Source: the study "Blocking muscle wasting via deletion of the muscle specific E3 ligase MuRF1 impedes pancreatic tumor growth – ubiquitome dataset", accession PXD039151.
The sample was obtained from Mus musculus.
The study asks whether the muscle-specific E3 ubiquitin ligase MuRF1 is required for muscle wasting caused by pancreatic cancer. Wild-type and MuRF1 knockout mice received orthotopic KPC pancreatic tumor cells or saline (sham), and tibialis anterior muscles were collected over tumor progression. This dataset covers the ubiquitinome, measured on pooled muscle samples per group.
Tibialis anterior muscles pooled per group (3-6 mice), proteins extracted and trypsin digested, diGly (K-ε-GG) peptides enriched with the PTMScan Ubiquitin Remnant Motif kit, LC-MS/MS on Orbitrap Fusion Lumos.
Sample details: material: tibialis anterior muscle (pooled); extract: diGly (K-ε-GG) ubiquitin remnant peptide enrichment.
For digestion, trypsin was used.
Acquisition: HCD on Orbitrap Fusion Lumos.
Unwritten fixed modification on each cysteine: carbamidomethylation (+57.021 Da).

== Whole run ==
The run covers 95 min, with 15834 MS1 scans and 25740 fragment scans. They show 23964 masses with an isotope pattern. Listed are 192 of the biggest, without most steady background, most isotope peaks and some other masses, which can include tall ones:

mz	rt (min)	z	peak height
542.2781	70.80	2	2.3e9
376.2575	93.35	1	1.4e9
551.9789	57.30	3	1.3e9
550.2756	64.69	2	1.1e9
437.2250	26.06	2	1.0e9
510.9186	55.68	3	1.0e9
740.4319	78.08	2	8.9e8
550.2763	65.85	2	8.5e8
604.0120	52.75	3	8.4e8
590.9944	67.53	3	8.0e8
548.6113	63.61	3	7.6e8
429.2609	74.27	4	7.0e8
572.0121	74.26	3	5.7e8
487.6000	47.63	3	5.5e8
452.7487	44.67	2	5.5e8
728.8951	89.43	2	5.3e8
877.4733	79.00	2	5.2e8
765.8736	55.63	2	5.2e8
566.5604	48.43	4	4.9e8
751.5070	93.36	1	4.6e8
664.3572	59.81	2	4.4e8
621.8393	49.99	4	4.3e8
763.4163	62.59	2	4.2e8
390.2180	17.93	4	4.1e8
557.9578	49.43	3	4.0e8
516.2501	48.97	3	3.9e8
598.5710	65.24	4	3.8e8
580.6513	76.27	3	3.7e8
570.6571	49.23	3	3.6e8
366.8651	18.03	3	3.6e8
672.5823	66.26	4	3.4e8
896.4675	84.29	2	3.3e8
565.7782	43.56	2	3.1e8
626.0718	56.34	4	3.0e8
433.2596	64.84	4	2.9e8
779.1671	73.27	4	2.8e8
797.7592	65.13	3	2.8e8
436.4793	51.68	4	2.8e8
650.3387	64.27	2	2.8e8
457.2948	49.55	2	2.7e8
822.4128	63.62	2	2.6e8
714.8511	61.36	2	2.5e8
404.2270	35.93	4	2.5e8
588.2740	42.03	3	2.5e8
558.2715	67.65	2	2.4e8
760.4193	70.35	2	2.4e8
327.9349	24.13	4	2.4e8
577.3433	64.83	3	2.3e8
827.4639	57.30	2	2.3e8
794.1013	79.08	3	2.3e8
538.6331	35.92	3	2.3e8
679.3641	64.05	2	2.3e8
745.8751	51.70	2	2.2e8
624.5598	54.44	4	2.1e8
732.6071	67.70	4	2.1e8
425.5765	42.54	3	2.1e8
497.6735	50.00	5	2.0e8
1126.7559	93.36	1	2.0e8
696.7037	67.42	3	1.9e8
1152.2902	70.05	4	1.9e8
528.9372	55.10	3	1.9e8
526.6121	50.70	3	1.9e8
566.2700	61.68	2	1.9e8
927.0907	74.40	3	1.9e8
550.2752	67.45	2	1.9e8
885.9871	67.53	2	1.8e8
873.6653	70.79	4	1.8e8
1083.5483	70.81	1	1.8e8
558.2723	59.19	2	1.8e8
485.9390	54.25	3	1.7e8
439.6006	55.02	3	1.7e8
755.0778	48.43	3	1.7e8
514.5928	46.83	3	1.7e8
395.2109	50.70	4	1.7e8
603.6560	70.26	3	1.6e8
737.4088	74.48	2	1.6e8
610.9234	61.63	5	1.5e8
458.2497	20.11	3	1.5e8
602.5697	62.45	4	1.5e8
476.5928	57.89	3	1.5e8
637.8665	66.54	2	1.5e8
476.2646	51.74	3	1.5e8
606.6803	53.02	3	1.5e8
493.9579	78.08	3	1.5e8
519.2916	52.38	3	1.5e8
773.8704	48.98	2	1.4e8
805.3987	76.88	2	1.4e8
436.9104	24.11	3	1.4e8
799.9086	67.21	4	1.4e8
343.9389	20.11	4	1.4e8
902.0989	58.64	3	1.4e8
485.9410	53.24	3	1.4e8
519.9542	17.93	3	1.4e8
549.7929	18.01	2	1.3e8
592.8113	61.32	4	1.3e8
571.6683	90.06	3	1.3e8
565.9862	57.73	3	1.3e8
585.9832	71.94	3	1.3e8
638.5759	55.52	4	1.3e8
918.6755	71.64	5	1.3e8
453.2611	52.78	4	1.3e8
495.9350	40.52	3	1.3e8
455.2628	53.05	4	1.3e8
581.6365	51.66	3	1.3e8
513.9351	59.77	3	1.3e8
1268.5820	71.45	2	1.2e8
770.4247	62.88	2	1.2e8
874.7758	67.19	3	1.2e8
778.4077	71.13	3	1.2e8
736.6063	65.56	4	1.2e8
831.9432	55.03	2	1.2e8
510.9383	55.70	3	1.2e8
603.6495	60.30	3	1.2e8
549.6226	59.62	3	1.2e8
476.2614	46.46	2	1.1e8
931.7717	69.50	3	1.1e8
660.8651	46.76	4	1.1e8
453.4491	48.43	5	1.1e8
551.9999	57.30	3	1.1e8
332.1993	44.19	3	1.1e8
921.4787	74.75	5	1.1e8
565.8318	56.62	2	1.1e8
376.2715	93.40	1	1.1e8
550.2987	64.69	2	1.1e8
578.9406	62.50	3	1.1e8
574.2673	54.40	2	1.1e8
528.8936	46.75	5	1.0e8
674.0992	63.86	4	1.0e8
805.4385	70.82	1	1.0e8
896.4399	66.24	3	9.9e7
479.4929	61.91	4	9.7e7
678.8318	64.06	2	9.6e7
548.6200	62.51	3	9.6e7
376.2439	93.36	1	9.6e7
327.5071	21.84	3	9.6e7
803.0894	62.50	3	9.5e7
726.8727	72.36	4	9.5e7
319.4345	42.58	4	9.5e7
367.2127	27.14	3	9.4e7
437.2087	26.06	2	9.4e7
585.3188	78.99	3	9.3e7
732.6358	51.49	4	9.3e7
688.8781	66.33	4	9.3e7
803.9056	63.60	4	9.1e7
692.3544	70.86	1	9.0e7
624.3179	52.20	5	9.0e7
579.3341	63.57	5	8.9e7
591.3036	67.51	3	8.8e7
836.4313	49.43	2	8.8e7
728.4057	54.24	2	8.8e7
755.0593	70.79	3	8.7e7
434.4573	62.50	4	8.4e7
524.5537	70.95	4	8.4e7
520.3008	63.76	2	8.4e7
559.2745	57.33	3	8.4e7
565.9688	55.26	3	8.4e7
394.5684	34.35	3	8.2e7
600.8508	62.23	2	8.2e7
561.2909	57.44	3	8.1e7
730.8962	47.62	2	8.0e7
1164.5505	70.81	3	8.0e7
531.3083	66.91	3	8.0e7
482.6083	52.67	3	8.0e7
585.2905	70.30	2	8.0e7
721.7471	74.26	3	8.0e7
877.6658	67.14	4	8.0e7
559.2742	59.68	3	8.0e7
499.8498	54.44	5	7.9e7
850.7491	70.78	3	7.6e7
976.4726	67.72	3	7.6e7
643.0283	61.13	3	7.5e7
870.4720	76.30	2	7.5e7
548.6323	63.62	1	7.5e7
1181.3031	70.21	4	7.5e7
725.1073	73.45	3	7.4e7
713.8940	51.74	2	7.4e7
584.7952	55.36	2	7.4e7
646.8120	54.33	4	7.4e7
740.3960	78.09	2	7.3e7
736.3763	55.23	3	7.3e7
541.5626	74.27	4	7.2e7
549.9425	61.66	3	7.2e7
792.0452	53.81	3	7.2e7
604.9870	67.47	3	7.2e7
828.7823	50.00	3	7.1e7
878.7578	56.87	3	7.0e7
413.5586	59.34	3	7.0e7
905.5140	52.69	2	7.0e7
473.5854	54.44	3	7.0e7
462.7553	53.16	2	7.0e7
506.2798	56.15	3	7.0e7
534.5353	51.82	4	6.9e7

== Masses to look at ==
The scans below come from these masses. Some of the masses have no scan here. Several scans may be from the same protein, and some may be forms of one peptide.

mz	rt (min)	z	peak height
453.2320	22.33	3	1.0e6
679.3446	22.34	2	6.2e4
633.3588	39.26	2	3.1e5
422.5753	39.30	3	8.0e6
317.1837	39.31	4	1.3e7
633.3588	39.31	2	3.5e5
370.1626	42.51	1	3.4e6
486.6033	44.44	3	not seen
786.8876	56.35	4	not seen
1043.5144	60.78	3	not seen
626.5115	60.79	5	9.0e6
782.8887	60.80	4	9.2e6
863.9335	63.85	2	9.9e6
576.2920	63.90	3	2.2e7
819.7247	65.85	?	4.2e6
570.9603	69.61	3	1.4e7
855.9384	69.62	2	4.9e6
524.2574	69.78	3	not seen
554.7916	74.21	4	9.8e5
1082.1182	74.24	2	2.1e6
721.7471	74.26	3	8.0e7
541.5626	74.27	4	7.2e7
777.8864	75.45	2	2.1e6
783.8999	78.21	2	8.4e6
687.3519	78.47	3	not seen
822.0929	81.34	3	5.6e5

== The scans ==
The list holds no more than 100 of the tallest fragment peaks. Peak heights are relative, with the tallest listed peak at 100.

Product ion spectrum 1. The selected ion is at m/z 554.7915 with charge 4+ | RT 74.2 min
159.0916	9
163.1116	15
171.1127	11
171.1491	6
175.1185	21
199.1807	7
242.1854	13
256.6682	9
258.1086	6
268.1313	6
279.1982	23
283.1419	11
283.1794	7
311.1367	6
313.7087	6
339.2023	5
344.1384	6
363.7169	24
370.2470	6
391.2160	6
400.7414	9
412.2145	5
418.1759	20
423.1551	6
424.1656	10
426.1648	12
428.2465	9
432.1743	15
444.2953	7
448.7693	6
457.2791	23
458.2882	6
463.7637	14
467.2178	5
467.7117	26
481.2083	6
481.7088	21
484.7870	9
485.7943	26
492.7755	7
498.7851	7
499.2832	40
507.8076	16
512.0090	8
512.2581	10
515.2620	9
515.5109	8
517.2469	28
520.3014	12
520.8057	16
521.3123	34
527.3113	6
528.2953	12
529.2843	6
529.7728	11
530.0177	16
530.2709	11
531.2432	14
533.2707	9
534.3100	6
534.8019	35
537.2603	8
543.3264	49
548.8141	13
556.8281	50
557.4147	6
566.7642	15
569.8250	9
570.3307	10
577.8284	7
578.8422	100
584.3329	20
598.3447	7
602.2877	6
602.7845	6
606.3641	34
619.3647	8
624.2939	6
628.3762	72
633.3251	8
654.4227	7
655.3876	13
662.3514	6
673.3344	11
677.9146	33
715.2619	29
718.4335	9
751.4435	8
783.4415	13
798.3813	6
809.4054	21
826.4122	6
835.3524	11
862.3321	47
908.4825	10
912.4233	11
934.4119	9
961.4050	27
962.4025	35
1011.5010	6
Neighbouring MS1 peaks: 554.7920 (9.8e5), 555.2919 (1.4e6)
Annotated peaks:
mz,ion
175.1185,y1
444.2953,y3
279.1982,y4^2
400.7414,y6^2
457.2791,y7^2
507.8076,y8^2
543.3264,y9^2
578.8422,y10^2
628.3762,y11^2
677.9146,y12^2
751.4435,y13^2
242.1854,b2
370.2470,b3
715.2619,b5
862.3321,b6
961.4050,b7
481.2083,b7^2
655.3876,y5-NH3
783.4415,y6-NH3
448.7693,y7-NH3^2
499.2832,y8-NH3^2
534.3100,y9-H2O^2
534.8019,y9-NH3^2
570.3307,y10-NH3^2
619.3647,y11-H2O^2
423.1551,b6-NH3^2
171.1127,int. VA
283.1419,int. YF-CO
311.1367,int. YF
Interpretation: LKQEYFVVAATLQDIIRR + an iron(III) ion in place of three protons (+52.911 Da) (site open)
Est. probability: 90%
From: Glycogen phosphorylase, muscle form (Pygm, Q9WUB3) (or a close relative)

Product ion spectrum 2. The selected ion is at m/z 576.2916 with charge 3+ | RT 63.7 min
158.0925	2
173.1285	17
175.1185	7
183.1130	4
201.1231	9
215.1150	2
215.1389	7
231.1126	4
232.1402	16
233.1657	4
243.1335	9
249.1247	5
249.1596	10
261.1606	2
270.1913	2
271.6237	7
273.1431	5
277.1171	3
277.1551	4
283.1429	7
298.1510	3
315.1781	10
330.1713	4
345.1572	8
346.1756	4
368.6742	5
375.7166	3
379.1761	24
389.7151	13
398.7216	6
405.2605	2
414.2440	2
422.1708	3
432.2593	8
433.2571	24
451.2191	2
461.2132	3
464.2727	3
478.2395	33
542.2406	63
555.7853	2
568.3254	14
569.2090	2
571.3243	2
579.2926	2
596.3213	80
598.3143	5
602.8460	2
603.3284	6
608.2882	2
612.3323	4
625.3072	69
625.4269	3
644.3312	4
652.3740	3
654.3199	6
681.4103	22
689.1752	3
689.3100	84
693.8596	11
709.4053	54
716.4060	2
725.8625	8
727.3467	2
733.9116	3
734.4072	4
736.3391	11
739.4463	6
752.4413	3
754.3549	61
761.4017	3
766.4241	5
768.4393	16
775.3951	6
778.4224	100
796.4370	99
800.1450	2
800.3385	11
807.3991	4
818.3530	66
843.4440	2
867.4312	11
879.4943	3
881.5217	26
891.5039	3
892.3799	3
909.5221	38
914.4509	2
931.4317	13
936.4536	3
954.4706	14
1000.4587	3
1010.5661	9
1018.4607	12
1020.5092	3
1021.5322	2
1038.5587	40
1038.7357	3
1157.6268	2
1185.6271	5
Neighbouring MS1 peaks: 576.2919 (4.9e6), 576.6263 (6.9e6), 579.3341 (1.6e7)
Annotated peaks:
mz,ion
175.1185,y1
232.1402,y2
379.1761,y3
542.2406,y4
271.6237,y4^2
689.3100,y5
345.1572,y5^2
818.3530,y6
931.4317,y7
1018.4607,y8
270.1913,b2
433.2571,b3
596.3213,b4
709.4053,b5
796.4370,b6
398.7216,b6^2
909.5221,b7
1038.5587,b8
1185.6271,b9
158.0925,y1-NH3
215.1150,y2-NH3
315.1781,y3-CH4SO
478.2395,y4-CH4SO
625.3072,y5-CH4SO
754.3549,y6-CH4SO
800.3385,y6-H2O
867.4312,y7-CH4SO
954.4706,y8-CH4SO
1000.4587,y8-H2O
579.2926,b4-NH3
778.4224,b6-H2O
389.7151,b6-H2O^2
891.5039,b7-H2O
1021.5322,b8-NH3
405.2605,a3
568.3254,a4
681.4103,a5
768.4393,a6
881.5217,a7
1010.5661,a8
173.1285,int. LS-CO
183.1130,int. LS-H2O
201.1231,int. LS
215.1389,int. LE-CO
243.1335,int. LE
249.1247,int. EF-CO
249.1596,int. IY-CO
277.1171,int. EF
277.1551,int. IY
Interpretation: RIYYLSLEFYM[Oxidation]GR
Est. probability: 99%
From: Glycogen phosphorylase, muscle form (Pygm, Q9WUB3) (or a close relative)

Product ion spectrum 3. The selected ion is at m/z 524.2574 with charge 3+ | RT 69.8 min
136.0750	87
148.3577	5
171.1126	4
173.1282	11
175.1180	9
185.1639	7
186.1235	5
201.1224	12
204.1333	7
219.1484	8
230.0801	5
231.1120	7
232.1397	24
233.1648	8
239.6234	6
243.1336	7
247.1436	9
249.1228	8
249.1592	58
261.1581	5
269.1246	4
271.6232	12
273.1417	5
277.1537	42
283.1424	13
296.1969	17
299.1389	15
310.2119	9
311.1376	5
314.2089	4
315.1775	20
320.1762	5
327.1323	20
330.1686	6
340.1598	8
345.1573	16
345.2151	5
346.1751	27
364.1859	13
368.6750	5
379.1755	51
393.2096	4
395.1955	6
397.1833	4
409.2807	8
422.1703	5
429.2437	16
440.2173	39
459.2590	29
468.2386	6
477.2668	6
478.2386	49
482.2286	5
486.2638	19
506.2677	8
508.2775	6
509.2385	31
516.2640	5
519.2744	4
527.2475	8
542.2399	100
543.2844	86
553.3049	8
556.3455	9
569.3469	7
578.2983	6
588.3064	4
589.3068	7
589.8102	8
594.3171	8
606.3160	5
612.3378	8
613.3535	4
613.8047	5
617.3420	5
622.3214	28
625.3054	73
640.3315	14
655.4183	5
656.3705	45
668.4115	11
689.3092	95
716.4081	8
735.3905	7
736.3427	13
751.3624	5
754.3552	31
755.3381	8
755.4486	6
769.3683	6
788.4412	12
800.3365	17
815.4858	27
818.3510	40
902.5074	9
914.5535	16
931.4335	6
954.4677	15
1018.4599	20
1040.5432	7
Relative to scan 2, the neutral mass is about 156.10 Da lighter. Recurring here: scan 2's y3, y4, y4^2, y5, y5^2, y6, y7 and y8. Moved by the same mass: that scan's b3 to 277.1537 (b2 here), b4 to 440.2173 (b3 here), b5 to 553.3049 (b4 here), b6 to 640.3315 (b5 here).
Annotated peaks:
mz,ion
175.1180,y1
232.1397,y2
379.1755,y3
542.2399,y4
271.6232,y4^2
689.3092,y5
345.1573,y5^2
818.3510,y6
931.4335,y7
1018.4599,y8
277.1537,b2
440.2173,b3
553.3049,b4
640.3315,b5
315.1775,y3-CH4SO
478.2386,y4-CH4SO
239.6234,y4-CH4SO^2
625.3054,y5-CH4SO
754.3552,y6-CH4SO
800.3365,y6-H2O
954.4677,y8-CH4SO
622.3214,b5-H2O
249.1592,a2
612.3378,a5
173.1282,int. LS-CO
201.1224,int. LS
243.1336,int. LE
283.1424,int. FY-CO
296.1969,int. LSL-H2O
299.1389,int. YY-CO
311.1376,int. FY
314.2089,int. LSL
327.1323,int. YY
330.1686,int. SLE
346.1751,int. YLS-H2O
364.1859,int. YLS
477.2668,int. YLSL
527.2475,int. YYLS
136.0750,Y immonium
Interpretation: IYYLSLEFYM[Oxidation]GR
Est. probability: 99%
From: Glycogen phosphorylase, muscle form (Pygm, Q9WUB3) (or a close relative)
Probable second peptide in the scan: MKPLVVFVLGGPGAGK, charge 3, m/z 523.98; its peaks: y2 204.1333, y5 429.2437, y6 486.2638, y7 543.2844, b5 569.3469, y8 656.3705, b6 668.4115, b7 815.4858, y10 902.5074, b8 914.5535

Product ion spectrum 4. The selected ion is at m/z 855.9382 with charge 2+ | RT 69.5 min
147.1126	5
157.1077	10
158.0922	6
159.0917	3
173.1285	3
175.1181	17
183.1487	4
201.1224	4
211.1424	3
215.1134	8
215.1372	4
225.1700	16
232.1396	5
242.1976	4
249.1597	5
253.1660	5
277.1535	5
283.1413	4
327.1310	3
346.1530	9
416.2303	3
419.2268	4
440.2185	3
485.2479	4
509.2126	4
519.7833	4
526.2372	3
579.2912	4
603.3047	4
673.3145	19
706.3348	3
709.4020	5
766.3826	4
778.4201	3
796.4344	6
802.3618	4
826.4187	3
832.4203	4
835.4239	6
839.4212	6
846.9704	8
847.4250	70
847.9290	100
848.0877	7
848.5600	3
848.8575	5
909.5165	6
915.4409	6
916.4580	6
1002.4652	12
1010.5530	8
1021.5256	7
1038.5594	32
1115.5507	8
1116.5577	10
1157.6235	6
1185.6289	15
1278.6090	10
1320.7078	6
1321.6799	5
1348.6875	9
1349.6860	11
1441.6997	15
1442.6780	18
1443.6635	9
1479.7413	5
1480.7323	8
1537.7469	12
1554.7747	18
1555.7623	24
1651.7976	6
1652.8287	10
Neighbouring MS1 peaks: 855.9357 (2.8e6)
Relative to scan 2, this peptide measures about 15.99 Da lighter. Recurring here: that scan's b5, b6, b7, b8, b9, y1 and y2. Shifted by that mass: scan 2's y4 to 526.2372, y5 to 673.3145, y6 to 802.3618, y7 to 915.4409, y8 to 1002.4652.
Annotated peaks:
mz,ion
175.1181,y1
232.1396,y2
526.2372,y4
673.3145,y5
802.3618,y6
915.4409,y7
1002.4652,y8
1115.5507,y9
1278.6090,y10
1441.6997,y11
1554.7747,y12
709.4020,b5
796.4344,b6
909.5165,b7
1038.5594,b8
519.7833,b8^2
1185.6289,b9
1348.6875,b10
1479.7413,b11
157.1077,y1-H2O
158.0922,y1-NH3
215.1134,y2-NH3
346.1530,y3-NH3
509.2126,y4-NH3
1537.7469,y12-NH3
253.1660,b2-NH3
416.2303,b3-NH3
579.2912,b4-NH3
778.4201,b6-H2O
1021.5256,b8-NH3
242.1976,a2
847.4250,p-NH3^2
173.1285,int. LS-CO
201.1224,int. LS
249.1597,int. IY-CO
277.1535,int. IY
327.1310,int. YY
440.2185,int. IYY
847.9290,p-NH3^2 isotope
1116.5577,y9 isotope
1349.6860,b10 isotope
1480.7323,b11 isotope
Interpretation: RIYYLSLEFYMGR
Est. probability: 99%
From: Glycogen phosphorylase, muscle form (Pygm, Q9WUB3) (or a close relative)

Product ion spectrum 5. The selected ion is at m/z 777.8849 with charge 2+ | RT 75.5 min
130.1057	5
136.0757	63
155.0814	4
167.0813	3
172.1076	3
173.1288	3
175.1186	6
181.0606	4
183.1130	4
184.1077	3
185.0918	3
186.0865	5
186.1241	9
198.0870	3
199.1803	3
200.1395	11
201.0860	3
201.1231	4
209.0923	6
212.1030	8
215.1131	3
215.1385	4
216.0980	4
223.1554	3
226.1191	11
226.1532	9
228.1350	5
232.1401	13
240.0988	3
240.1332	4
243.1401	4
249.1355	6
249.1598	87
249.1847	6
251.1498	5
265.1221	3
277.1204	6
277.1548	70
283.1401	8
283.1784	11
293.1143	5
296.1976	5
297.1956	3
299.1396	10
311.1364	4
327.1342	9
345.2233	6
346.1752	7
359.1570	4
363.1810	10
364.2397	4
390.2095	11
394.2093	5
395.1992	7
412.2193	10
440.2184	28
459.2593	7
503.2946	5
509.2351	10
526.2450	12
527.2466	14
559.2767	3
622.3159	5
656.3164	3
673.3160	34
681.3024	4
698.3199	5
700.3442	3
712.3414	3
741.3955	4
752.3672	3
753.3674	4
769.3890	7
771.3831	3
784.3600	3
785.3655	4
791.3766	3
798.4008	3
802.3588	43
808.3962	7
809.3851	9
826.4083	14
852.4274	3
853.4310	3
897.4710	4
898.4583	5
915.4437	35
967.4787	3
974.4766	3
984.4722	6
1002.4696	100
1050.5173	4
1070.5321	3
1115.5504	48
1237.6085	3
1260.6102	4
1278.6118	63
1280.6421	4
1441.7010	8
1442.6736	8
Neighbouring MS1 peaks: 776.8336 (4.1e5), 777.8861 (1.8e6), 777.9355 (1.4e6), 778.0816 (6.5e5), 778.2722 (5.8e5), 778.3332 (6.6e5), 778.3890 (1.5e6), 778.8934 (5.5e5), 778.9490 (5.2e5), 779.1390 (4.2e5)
Relative to scan 3, the neutral mass is about 16.00 Da lighter. The peaks in common include scan 3's b2, b3, y1 and y2. Moved by the same mass: that scan's y3 to 363.1810, y4 to 526.2450, y5 to 673.3160, y6 to 802.3588, y7 to 915.4437.
Annotated peaks:
mz,ion
175.1186,y1
232.1401,y2
363.1810,y3
526.2450,y4
673.3160,y5
802.3588,y6
915.4437,y7
1002.4696,y8
1115.5504,y9
1278.6118,y10
1441.7010,y11
277.1548,b2
440.2184,b3
215.1131,y2-NH3
984.4722,y8-H2O
1260.6102,y10-H2O
712.3414,y11-H2O^2
622.3159,b5-H2O
249.1598,a2
412.2193,a3
173.1288,int. LS-CO
183.1130,int. LS-H2O
201.1231,int. LS
277.1204,int. EF
299.1396,int. YY-CO
311.1364,int. FY
327.1342,int. YY
527.2466,int. YYLS
136.0757,Y immonium
Interpretation: IYYLSLEFYMGR
Est. probability: 99%
From: Glycogen phosphorylase, muscle form (Pygm, Q9WUB3) (or a close relative)

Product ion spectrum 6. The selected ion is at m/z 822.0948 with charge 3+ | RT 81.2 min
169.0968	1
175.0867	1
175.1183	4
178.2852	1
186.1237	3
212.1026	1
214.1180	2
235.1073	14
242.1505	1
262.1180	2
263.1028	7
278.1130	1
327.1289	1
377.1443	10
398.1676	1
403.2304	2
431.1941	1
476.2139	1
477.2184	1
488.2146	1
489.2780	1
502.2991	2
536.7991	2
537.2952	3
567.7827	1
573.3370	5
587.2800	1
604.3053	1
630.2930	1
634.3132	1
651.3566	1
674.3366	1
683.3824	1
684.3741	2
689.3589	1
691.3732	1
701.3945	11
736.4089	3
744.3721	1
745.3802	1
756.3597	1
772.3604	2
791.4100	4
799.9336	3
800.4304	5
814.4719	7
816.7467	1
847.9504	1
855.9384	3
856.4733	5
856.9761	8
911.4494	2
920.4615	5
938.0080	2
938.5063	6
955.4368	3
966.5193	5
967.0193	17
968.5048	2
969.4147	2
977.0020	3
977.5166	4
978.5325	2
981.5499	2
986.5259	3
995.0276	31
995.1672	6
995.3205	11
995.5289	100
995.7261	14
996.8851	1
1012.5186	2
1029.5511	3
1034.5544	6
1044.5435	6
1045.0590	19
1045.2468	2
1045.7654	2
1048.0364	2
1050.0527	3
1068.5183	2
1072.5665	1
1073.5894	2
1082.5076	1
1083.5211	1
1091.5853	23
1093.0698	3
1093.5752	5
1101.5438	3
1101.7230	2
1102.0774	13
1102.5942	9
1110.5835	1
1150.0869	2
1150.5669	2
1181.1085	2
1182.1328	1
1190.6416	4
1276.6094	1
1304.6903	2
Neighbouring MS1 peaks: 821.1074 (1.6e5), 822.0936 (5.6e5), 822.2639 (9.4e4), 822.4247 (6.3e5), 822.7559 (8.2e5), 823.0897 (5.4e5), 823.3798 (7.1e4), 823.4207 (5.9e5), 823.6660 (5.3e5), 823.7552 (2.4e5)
Annotated peaks:
mz,ion
175.1183,y1
489.2780,y4
689.3589,y6
536.7991,y9^2
799.9336,y14^2
856.4733,y15^2
938.0080,y16^2
966.5193,y17^2
995.0276,y18^2
263.1028,b2
377.1443,b3
476.2139,b4
691.3732,y12-H2O^2
791.4100,y14-NH3^2
986.5259,y18-NH3^2
235.1073,a2
214.1180,int. VGG
278.1130,int. GGY
800.4304,y14^2 isotope
856.9761,y15^2 isotope
Interpretation: DFNVGGYIQAVLDRNLAENISR
Est. probability: 99%
From: Glycogen phosphorylase, muscle form (Pygm, Q9WUB3)

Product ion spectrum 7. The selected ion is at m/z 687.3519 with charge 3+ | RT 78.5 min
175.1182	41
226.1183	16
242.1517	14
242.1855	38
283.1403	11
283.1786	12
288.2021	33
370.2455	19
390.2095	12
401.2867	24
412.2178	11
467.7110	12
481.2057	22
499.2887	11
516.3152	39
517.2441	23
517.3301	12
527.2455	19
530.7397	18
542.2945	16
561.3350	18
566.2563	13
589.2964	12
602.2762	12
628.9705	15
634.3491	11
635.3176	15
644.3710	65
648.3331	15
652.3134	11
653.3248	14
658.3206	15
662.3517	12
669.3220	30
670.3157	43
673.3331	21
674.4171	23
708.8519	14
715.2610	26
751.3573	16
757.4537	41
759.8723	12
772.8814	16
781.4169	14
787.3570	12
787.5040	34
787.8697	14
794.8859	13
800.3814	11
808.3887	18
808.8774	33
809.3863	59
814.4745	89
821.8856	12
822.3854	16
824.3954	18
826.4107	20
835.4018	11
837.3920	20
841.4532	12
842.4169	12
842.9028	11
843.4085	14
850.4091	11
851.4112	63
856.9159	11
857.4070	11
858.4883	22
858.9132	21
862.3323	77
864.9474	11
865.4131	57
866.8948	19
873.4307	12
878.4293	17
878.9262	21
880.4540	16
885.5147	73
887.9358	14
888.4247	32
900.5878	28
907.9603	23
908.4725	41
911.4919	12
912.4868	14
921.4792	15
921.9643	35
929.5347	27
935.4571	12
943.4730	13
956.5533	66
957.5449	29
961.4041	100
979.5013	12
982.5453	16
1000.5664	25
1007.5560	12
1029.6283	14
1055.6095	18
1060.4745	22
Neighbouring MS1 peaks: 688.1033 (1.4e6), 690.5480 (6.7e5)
Against scan 1, the neutral mass is about 156.10 Da lighter. Shared peaks include that scan's b2, b3, b5, b6, b7, b7^2 and y1.
Annotated peaks:
mz,ion
175.1182,y1
288.2021,y2
401.2867,y3
516.3152,y4
644.3710,y5
757.4537,y6
858.4883,y7
929.5347,y8
1000.5664,y9
242.1855,b2
370.2455,b3
715.2610,b5
862.3323,b6
961.4041,b7
481.2057,b7^2
1060.4745,b8
530.7397,b8^2
566.2563,b9^2
708.8519,b12^2
772.8814,b13^2
943.4730,b16^2
499.2887,y4-NH3
837.3920,y14-NH3^2
821.8856,b14-NH3^2
878.4293,b15-NH3^2
242.1517,int. VAA
822.3854,b14-NH3^2 isotope
878.9262,b15-NH3^2 isotope
Interpretation: LKQEYFVVAATLQDIIR and an iron(III) ion in place of three protons (+52.911 Da), position not fixed by the fragments
Est. probability: 90%
From: Glycogen phosphorylase, muscle form (Pygm, Q9WUB3) (or a close relative)

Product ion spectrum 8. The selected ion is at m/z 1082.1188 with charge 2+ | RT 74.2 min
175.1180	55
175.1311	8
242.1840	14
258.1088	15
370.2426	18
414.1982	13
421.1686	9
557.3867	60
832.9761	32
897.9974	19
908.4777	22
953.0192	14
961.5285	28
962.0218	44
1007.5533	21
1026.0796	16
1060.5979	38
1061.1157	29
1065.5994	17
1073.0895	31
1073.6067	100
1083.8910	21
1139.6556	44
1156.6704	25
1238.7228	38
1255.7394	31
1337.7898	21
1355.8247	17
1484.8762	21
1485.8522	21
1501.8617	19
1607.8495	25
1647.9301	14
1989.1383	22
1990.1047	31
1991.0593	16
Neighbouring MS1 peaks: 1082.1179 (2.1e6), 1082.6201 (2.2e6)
Relative to scan 1, the neutral mass is about 52.91 Da lighter. Shared peaks include scan 1's b2, b3 and y1. Moved by the same mass: scan 1's b7 to 908.4777.
Annotated peaks:
mz,ion
175.1180,y1
557.3867,y4
1156.6704,y10
1255.7394,y11
1501.8617,y13
832.9761,y14^2
961.5285,y16^2
242.1840,b2
370.2426,b3
908.4777,b7
1007.5533,b8
1989.1383,b17
1139.6556,y10-NH3
1238.7228,y11-NH3
1337.7898,y12-NH3
1484.8762,y13-NH3
1647.9301,y14-NH3
953.0192,y16-NH3^2
1060.5979,b9-H2O
1073.0895,p-H2O^2
1073.6067,p-NH3^2
258.1088,int. QE
421.1686,int. QEY
962.0218,y16^2 isotope
Interpretation: LKQEYFVVAATLQDIIRR
Est. probability: 90%
From: Glycogen phosphorylase, muscle form (Pygm, Q9WUB3) (or a close relative)

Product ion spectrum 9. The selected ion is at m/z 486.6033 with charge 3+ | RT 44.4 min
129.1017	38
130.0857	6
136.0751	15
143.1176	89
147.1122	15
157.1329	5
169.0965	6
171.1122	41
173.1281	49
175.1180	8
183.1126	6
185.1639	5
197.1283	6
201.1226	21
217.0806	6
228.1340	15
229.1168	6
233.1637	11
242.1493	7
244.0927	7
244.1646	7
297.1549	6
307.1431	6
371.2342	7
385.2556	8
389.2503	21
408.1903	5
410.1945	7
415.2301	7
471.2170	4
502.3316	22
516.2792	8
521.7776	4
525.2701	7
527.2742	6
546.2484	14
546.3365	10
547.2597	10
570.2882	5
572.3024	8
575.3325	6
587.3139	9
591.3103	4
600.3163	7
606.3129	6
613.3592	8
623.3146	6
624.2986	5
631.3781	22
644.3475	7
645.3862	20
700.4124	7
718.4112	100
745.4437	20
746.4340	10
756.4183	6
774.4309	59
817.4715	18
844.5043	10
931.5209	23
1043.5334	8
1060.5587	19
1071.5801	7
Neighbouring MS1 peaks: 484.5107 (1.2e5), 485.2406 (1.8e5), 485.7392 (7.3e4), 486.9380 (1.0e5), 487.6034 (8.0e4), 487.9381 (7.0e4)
Annotated peaks:
mz,ion
147.1122,y1
389.2503,y2
502.3316,y3
631.3781,y4
718.4112,y5
817.4715,y6
931.5209,y7
1060.5587,y8
644.3475,y11^2
171.1122,b2
242.1493,b3
527.2742,b6
129.1017,y1-H2O
130.0857,y1-NH3
613.3592,y4-H2O
1043.5334,y8-NH3
521.7776,y8-H2O^2
600.3163,y10-NH3^2
623.3146,b7-H2O
624.2986,b7-NH3
143.1176,a2
201.1226,int. VE-CO
217.0806,int. SE
228.1340,int. AGV
229.1168,int. VE
244.0927,int. EN
572.3024,int. SELK[GG]
Interpretation: GLAGVENVSELK[GG]K
Est. probability: 99%
From: Glycogen phosphorylase, muscle form (Pygm, Q9WUB3)

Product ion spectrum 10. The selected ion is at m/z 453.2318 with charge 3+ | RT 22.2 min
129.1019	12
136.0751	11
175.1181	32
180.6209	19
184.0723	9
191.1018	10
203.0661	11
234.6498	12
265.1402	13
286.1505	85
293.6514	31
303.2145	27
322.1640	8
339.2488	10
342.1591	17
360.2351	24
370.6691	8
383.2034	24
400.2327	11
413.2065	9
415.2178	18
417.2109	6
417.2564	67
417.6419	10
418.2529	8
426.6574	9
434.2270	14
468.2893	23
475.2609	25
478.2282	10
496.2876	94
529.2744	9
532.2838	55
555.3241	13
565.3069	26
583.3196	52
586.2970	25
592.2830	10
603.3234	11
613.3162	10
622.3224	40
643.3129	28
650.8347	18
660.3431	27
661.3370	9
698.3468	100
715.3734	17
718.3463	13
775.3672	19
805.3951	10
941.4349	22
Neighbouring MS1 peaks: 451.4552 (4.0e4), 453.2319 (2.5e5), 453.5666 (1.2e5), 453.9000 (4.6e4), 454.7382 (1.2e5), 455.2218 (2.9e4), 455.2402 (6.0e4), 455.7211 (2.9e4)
Annotated peaks:
mz,ion
175.1181,y1
417.2564,y2
532.2838,y3
660.3431,y4
775.3672,y5
286.1505,b2
383.2034,b3
496.2876,b4
583.3196,b5
698.3468,b6
941.4349,b8
592.2830,b9^2
400.2327,y2-NH3
643.3129,y4-NH3
322.1640,y4-NH3^2
565.3069,b5-H2O
468.2893,a4
555.3241,a5
203.0661,int. SD
Interpretation: [Acetyl]-SRPLSDQDK[GG]R
Est. probability: 99%
From: Glycogen phosphorylase, muscle form (Pygm, Q9WUB3)

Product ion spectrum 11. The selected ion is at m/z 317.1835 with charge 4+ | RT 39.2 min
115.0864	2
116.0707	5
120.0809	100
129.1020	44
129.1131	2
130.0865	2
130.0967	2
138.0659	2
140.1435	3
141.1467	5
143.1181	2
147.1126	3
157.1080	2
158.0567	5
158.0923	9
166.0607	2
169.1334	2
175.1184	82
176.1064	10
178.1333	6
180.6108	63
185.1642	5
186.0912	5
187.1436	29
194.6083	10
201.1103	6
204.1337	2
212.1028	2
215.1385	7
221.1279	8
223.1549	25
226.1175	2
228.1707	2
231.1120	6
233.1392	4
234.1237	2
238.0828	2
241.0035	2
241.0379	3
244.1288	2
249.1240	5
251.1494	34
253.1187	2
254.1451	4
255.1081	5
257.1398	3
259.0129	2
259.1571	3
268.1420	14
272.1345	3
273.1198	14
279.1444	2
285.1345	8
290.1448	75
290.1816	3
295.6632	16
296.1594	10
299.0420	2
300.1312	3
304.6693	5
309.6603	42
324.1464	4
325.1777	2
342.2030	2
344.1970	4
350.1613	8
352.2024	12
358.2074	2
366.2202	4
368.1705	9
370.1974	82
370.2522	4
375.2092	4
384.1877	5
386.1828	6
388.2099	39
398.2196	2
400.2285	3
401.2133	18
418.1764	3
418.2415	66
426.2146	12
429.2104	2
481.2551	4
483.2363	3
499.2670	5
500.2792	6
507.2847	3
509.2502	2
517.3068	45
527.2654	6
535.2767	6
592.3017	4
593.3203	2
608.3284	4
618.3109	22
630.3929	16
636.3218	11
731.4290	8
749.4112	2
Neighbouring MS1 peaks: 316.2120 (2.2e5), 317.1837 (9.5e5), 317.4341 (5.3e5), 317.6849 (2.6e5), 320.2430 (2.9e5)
Annotated peaks:
mz,ion
175.1184,y1
290.1448,y2
418.2415,y3
517.3068,y4
259.1571,y4^2
630.3929,y5
731.4290,y6
366.2202,y6^2
251.1494,b2
388.2099,b3
194.6083,b3^2
535.2767,b4
268.1420,b4^2
636.3218,b5
749.4112,b6
375.2092,b6^2
157.1080,y1-H2O
158.0923,y1-NH3
272.1345,y2-H2O
273.1198,y2-NH3
400.2285,y3-H2O
401.2133,y3-NH3
201.1103,y3-NH3^2
500.2792,y4-NH3
233.1392,b2-H2O
370.1974,b3-H2O
618.3109,b5-H2O
309.6603,b5-H2O^2
223.1549,a2
507.2847,a4
608.3284,a5
187.1436,int. TL-CO
215.1385,int. TL
221.1279,int. FT-CO
228.1707,int. VK
231.1120,int. FT-H2O
244.1288,int. KD
249.1240,int. FT
257.1398,int. HF-CO
285.1345,int. HF
368.1705,int. HFT-H2O
386.1828,int. HFT
398.2196,int. LHF
499.2670,int. LHFT
120.0809,F immonium
129.1131,R immonium
Interpretation: HLHFTLVKDR
Est. probability: 99%
From: Glycogen phosphorylase, muscle form (Pygm, Q9WUB3) (or a close relative)

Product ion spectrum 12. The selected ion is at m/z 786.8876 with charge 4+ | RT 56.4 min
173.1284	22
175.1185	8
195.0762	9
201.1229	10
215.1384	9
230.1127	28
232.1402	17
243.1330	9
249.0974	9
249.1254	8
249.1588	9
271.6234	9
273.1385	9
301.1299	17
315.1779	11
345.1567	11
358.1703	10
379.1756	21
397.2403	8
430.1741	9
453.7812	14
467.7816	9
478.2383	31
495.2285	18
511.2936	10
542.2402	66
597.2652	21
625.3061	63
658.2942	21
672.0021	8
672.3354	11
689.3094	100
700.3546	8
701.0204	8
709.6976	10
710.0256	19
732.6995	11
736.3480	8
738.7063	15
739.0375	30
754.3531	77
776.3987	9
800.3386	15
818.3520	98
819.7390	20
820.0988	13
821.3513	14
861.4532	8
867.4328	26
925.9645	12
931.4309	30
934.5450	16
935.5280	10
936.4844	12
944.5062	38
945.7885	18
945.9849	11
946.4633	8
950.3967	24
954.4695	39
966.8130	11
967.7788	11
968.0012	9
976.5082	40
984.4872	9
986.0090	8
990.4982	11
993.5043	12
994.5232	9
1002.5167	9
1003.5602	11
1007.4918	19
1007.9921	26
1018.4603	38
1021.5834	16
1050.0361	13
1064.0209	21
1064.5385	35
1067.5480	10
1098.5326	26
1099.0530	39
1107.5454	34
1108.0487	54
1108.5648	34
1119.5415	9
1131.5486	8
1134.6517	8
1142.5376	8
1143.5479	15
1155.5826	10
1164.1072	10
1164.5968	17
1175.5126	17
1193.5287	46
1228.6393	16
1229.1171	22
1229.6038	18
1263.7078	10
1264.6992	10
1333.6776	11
Relative to scan 2, this peptide measures about 1417.67 Da heavier. Shared peaks include that scan's y3, y4, y4^2, y5, y5^2, y6, y7 and y8. Shifted by that mass, divided by the ion's charge: scan 2's b6^2 to 1107.5454 (b17^2 here).
Annotated peaks:
mz,ion
175.1185,y1
232.1402,y2
379.1756,y3
542.2402,y4
271.6234,y4^2
689.3094,y5
345.1567,y5^2
818.3520,y6
931.4309,y7
1018.4603,y8
1131.5486,y9
976.5082,y15^2
230.1127,b2
358.1703,b3
495.2285,b4
658.2942,b5
821.3513,b6
950.3967,b7
1193.5287,b9
597.2652,b9^2
925.9645,b14^2
1007.4918,b15^2
672.0021,b15^3
1064.0209,b16^2
709.6976,b16^3
1107.5454,b17^2
738.7063,b17^3
1164.1072,b18^2
776.3987,b18^3
315.1779,y3-CH4SO
478.2383,y4-CH4SO
625.3061,y5-CH4SO
754.3531,y6-CH4SO
800.3386,y6-H2O
867.4328,y7-CH4SO
954.4695,y8-CH4SO
1067.5480,y9-CH4SO
944.5062,y15-CH4SO^2
968.0012,y15-NH3^2
1175.5126,b9-H2O
1098.5326,b17-H2O^2
1099.0530,b17-NH3^2
1155.5826,b18-NH3^2
173.1284,int. LS-CO
201.1229,int. LS
215.1384,int. LE-CO
243.1330,int. LE
301.1299,int. HY
672.3354,b15^3 isotope
710.0256,b16^3 isotope
739.0375,b17^3 isotope
1007.9921,b15^2 isotope
1108.0487,b17^2 isotope
Interpretation: TQQHYYEKDPKRIYYLSLEFYM[Oxidation]GR
Est. probability: 99%
From: Glycogen phosphorylase, muscle form (Pygm, Q9WUB3)

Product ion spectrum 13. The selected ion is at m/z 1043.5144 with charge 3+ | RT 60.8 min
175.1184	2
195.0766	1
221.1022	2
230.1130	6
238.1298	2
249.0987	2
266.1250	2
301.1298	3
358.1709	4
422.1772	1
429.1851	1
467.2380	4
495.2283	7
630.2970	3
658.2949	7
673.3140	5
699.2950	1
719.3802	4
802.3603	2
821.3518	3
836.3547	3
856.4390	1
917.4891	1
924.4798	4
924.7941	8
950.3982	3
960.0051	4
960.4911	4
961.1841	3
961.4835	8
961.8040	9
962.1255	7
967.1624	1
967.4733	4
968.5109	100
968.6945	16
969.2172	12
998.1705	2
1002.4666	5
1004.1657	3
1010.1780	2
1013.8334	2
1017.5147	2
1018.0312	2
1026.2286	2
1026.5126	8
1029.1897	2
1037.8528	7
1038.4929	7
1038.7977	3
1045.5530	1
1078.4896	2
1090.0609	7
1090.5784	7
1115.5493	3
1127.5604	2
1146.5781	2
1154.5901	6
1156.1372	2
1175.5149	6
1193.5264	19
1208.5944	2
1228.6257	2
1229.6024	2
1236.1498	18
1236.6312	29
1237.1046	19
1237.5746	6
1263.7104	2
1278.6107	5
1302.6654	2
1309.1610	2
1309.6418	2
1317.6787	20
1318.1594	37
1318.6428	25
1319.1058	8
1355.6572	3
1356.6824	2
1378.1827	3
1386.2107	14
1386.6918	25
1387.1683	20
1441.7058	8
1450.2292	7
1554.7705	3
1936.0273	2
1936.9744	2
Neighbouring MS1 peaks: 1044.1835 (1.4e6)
Relative to scan 12, this peptide measures about 16.00 Da lighter. Shared peaks include that scan's b2, b3, b4, b5, b6, b7, b9 and y1. Shifted by that mass, divided by the ion's charge: that scan's y5 to 673.3140, y6 to 802.3603, y8 to 1002.4666, y9 to 1115.5493, y15^2 to 968.5109.
Annotated peaks:
mz,ion
175.1184,y1
673.3140,y5
802.3603,y6
1002.4666,y8
1115.5493,y9
1278.6107,y10
1441.7058,y11
1554.7705,y12
1936.0273,y15
968.5109,y15^2
1090.0609,y17^2
1154.5901,y18^2
1317.6787,y20^2
1386.2107,y21^2
1450.2292,y22^2
230.1130,b2
358.1709,b3
495.2283,b4
658.2949,b5
821.3518,b6
950.3982,b7
1078.4896,b8
1193.5264,b9
1228.6257,b19^2
960.0051,y15-NH3^2
1017.5147,y16-NH3^2
1309.1610,y20-NH3^2
1175.5149,b9-H2O
467.2380,a4
630.2970,a5
1037.8528,p-NH3^3
238.1298,int. QH-CO
266.1250,int. QH
301.1298,int. HY
429.1851,int. QHY
Interpretation: TQQHYYEKDPKRIYYLSLEFYMGR
Est. probability: 99%
From: Glycogen phosphorylase, muscle form (Pygm, Q9WUB3)

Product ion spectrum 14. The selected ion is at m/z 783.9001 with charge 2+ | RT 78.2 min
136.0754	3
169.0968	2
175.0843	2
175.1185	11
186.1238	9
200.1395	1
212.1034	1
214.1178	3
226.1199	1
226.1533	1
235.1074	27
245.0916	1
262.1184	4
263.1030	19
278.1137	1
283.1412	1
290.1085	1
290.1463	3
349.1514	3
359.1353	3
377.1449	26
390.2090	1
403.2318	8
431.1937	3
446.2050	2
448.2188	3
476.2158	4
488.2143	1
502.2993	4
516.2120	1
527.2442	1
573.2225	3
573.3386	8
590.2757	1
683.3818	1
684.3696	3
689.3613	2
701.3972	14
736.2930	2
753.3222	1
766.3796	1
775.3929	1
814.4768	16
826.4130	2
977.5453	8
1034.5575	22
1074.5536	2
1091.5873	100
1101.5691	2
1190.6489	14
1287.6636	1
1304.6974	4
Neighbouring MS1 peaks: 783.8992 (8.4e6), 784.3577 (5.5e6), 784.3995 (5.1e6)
Relative to scan 6, the neutral mass is about 897.48 Da lighter. Recurring here: that scan's b2, b3, b4 and y1.
Annotated peaks:
mz,ion
175.1185,y1
290.1463,y2
403.2318,y3
502.2993,y4
573.3386,y5
701.3972,y6
814.4768,y7
977.5453,y8
1034.5575,y9
1091.5873,y10
1190.6489,y11
1304.6974,y12
263.1030,b2
377.1449,b3
476.2158,b4
753.3222,b7
683.3818,y6-H2O
684.3696,y6-NH3
1074.5536,y10-NH3
1287.6636,y12-NH3
245.0916,b2-H2O
359.1353,b3-H2O
516.2120,b5-NH3
573.2225,b6-NH3
736.2930,b7-NH3
235.1074,a2
349.1514,a3
448.2188,a4
775.3929,p-NH3^2
186.1238,int. NV-CO
214.1178,int. NV
262.1184,int. FN
278.1137,int. GGY
136.0754,Y immonium
Interpretation: DFNVGGYIQAVLDR
Est. probability: 99%
From: Glycogen phosphorylase, muscle form (Pygm, Q9WUB3)

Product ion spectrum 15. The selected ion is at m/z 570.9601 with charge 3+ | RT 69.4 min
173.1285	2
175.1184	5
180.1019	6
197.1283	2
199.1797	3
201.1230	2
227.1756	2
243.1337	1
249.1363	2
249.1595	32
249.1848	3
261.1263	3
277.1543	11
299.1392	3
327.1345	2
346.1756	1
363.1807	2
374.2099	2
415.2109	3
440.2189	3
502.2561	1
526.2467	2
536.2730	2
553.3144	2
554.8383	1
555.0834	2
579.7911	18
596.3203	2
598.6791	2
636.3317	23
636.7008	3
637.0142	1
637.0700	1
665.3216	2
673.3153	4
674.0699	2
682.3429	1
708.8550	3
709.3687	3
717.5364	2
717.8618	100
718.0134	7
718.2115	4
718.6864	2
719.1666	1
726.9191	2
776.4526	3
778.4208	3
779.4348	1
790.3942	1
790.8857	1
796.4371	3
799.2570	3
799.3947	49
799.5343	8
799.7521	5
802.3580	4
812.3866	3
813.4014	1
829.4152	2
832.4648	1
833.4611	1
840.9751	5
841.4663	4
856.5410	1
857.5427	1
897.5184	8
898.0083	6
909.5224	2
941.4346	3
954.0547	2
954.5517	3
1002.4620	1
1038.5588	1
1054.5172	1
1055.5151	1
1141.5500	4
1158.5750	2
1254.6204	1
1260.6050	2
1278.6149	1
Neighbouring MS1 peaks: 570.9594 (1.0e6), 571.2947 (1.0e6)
Same neutral mass and time as scan 4, whose b6, b7, b8, y4, y5, y6, y8 and y10 recur. So it is probably the same peptide, although on its own this scan gives no match.
Annotated peaks: none made
Interpretation: no peptide assigned

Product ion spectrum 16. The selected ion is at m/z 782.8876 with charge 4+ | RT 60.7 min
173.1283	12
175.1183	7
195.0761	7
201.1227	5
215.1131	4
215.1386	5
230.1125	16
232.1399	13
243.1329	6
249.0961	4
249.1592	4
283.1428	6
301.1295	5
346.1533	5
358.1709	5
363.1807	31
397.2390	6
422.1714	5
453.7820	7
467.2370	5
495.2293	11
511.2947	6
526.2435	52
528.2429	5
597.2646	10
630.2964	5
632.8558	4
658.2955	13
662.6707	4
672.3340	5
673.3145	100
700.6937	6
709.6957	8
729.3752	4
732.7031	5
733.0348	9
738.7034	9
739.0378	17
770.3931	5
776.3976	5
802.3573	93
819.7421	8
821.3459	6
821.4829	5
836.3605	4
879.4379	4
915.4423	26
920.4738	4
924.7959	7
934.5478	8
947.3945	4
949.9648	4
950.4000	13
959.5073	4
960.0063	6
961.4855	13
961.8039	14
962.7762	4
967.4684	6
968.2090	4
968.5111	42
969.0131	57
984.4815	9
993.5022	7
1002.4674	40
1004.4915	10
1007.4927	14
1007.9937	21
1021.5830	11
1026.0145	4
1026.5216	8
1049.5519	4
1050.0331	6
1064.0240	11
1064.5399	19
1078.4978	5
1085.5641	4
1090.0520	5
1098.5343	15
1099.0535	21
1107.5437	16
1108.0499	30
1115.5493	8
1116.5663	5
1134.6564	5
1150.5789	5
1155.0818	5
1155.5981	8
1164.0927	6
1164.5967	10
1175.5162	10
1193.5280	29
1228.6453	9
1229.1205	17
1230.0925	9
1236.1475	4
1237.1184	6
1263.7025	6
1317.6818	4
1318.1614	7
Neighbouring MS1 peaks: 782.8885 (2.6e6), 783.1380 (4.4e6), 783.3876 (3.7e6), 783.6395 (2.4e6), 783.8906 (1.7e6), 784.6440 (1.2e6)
The same neutral mass as scan 13, in a different charge state and at about the same time. Shared peaks include that scan's b9, y1, y5, y6, y8, y9, y15^2 and y17^2.
Annotated peaks:
mz,ion
175.1183,y1
232.1399,y2
363.1807,y3
526.2435,y4
673.3145,y5
802.3573,y6
915.4423,y7
1002.4674,y8
1115.5493,y9
968.5111,y15^2
1026.0145,y16^2
1090.0520,y17^2
230.1125,b2
358.1709,b3
495.2293,b4
658.2955,b5
821.3459,b6
950.4000,b7
1078.4978,b8
1193.5280,b9
597.2646,b9^2
1007.4927,b15^2
1064.0240,b16^2
709.6957,b16^3
1107.5437,b17^2
738.7034,b17^3
1164.0927,b18^2
776.3976,b18^3
215.1131,y2-NH3
346.1533,y3-NH3
1098.5343,y9-NH3
959.5073,y15-H2O^2
960.0063,y15-NH3^2
1175.5162,b9-H2O
1099.0535,b17-NH3^2
1155.0818,b18-H2O^2
1155.5981,b18-NH3^2
467.2370,a4
630.2964,a5
173.1283,int. LS-CO
201.1227,int. LS
215.1386,int. LE-CO
243.1329,int. LE
301.1295,int. HY
739.0378,b17^3 isotope
969.0131,y15^2 isotope
1007.9937,b15^2 isotope
1026.5216,y16^2 isotope
1108.0499,b17^2 isotope
1164.5967,b18^2 isotope
Interpretation: TQQHYYEKDPKRIYYLSLEFYMGR
Est. probability: 99%
From: Glycogen phosphorylase, muscle form (Pygm, Q9WUB3)

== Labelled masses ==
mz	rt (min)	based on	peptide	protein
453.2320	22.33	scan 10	[Acetyl]-SRPLSDQDK[GG]R	Pygm
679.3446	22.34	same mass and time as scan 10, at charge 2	[Acetyl]-SRPLSDQDK[GG]R	Pygm
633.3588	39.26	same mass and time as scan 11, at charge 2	HLHFTLVKDR	Pygm (or a close relative)
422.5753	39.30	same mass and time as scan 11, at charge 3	HLHFTLVKDR	Pygm (or a close relative)
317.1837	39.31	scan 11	HLHFTLVKDR	Pygm (or a close relative)
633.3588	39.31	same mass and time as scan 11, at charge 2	HLHFTLVKDR	Pygm (or a close relative)
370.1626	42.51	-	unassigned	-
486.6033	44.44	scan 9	GLAGVENVSELK[GG]K	Pygm
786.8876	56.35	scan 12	TQQHYYEKDPKRIYYLSLEFYM[Oxidation]GR	Pygm
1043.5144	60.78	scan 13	TQQHYYEKDPKRIYYLSLEFYMGR	Pygm
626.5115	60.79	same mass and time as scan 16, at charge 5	TQQHYYEKDPKRIYYLSLEFYMGR	Pygm
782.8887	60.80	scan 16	TQQHYYEKDPKRIYYLSLEFYMGR	Pygm
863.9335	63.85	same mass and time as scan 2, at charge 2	RIYYLSLEFYM[Oxidation]GR	Pygm (or a close relative)
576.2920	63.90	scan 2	RIYYLSLEFYM[Oxidation]GR	Pygm (or a close relative)
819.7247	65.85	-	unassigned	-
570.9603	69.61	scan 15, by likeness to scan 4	RIYYLSLEFYMGR	Pygm (or a close relative)
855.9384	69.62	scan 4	RIYYLSLEFYMGR	Pygm (or a close relative)
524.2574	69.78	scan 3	IYYLSLEFYM[Oxidation]GR	Pygm (or a close relative)
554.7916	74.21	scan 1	LKQEYFVVAATLQDIIRR, carrying an iron(III) ion in place of three protons (+52.911 Da) at an undetermined site	Pygm (or a close relative)
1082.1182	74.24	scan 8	LKQEYFVVAATLQDIIRR	Pygm (or a close relative)
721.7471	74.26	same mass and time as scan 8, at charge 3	LKQEYFVVAATLQDIIRR	Pygm (or a close relative)
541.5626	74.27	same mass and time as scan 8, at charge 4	LKQEYFVVAATLQDIIRR	Pygm (or a close relative)
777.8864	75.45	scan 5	IYYLSLEFYMGR	Pygm (or a close relative)
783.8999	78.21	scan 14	DFNVGGYIQAVLDR	Pygm
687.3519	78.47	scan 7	LKQEYFVVAATLQDIIR plus an iron(III) ion in place of three protons (+52.911 Da), site not determined	Pygm (or a close relative)
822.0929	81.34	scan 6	DFNVGGYIQAVLDRNLAENISR	Pygm

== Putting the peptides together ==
- Scans 1, 2, 3, 4, 5, 6, 7, 8, 9, 10, 11, 12, 13, 14 and 16: 10 peptides of Glycogen phosphorylase, muscle form (Pygm, Q9WUB3). These scans cover residues 2-11, 18-30, 35-44, 71-94, 257-278 and 294-311 of its 842 residues. 5 of the peptides could also come from a close relative.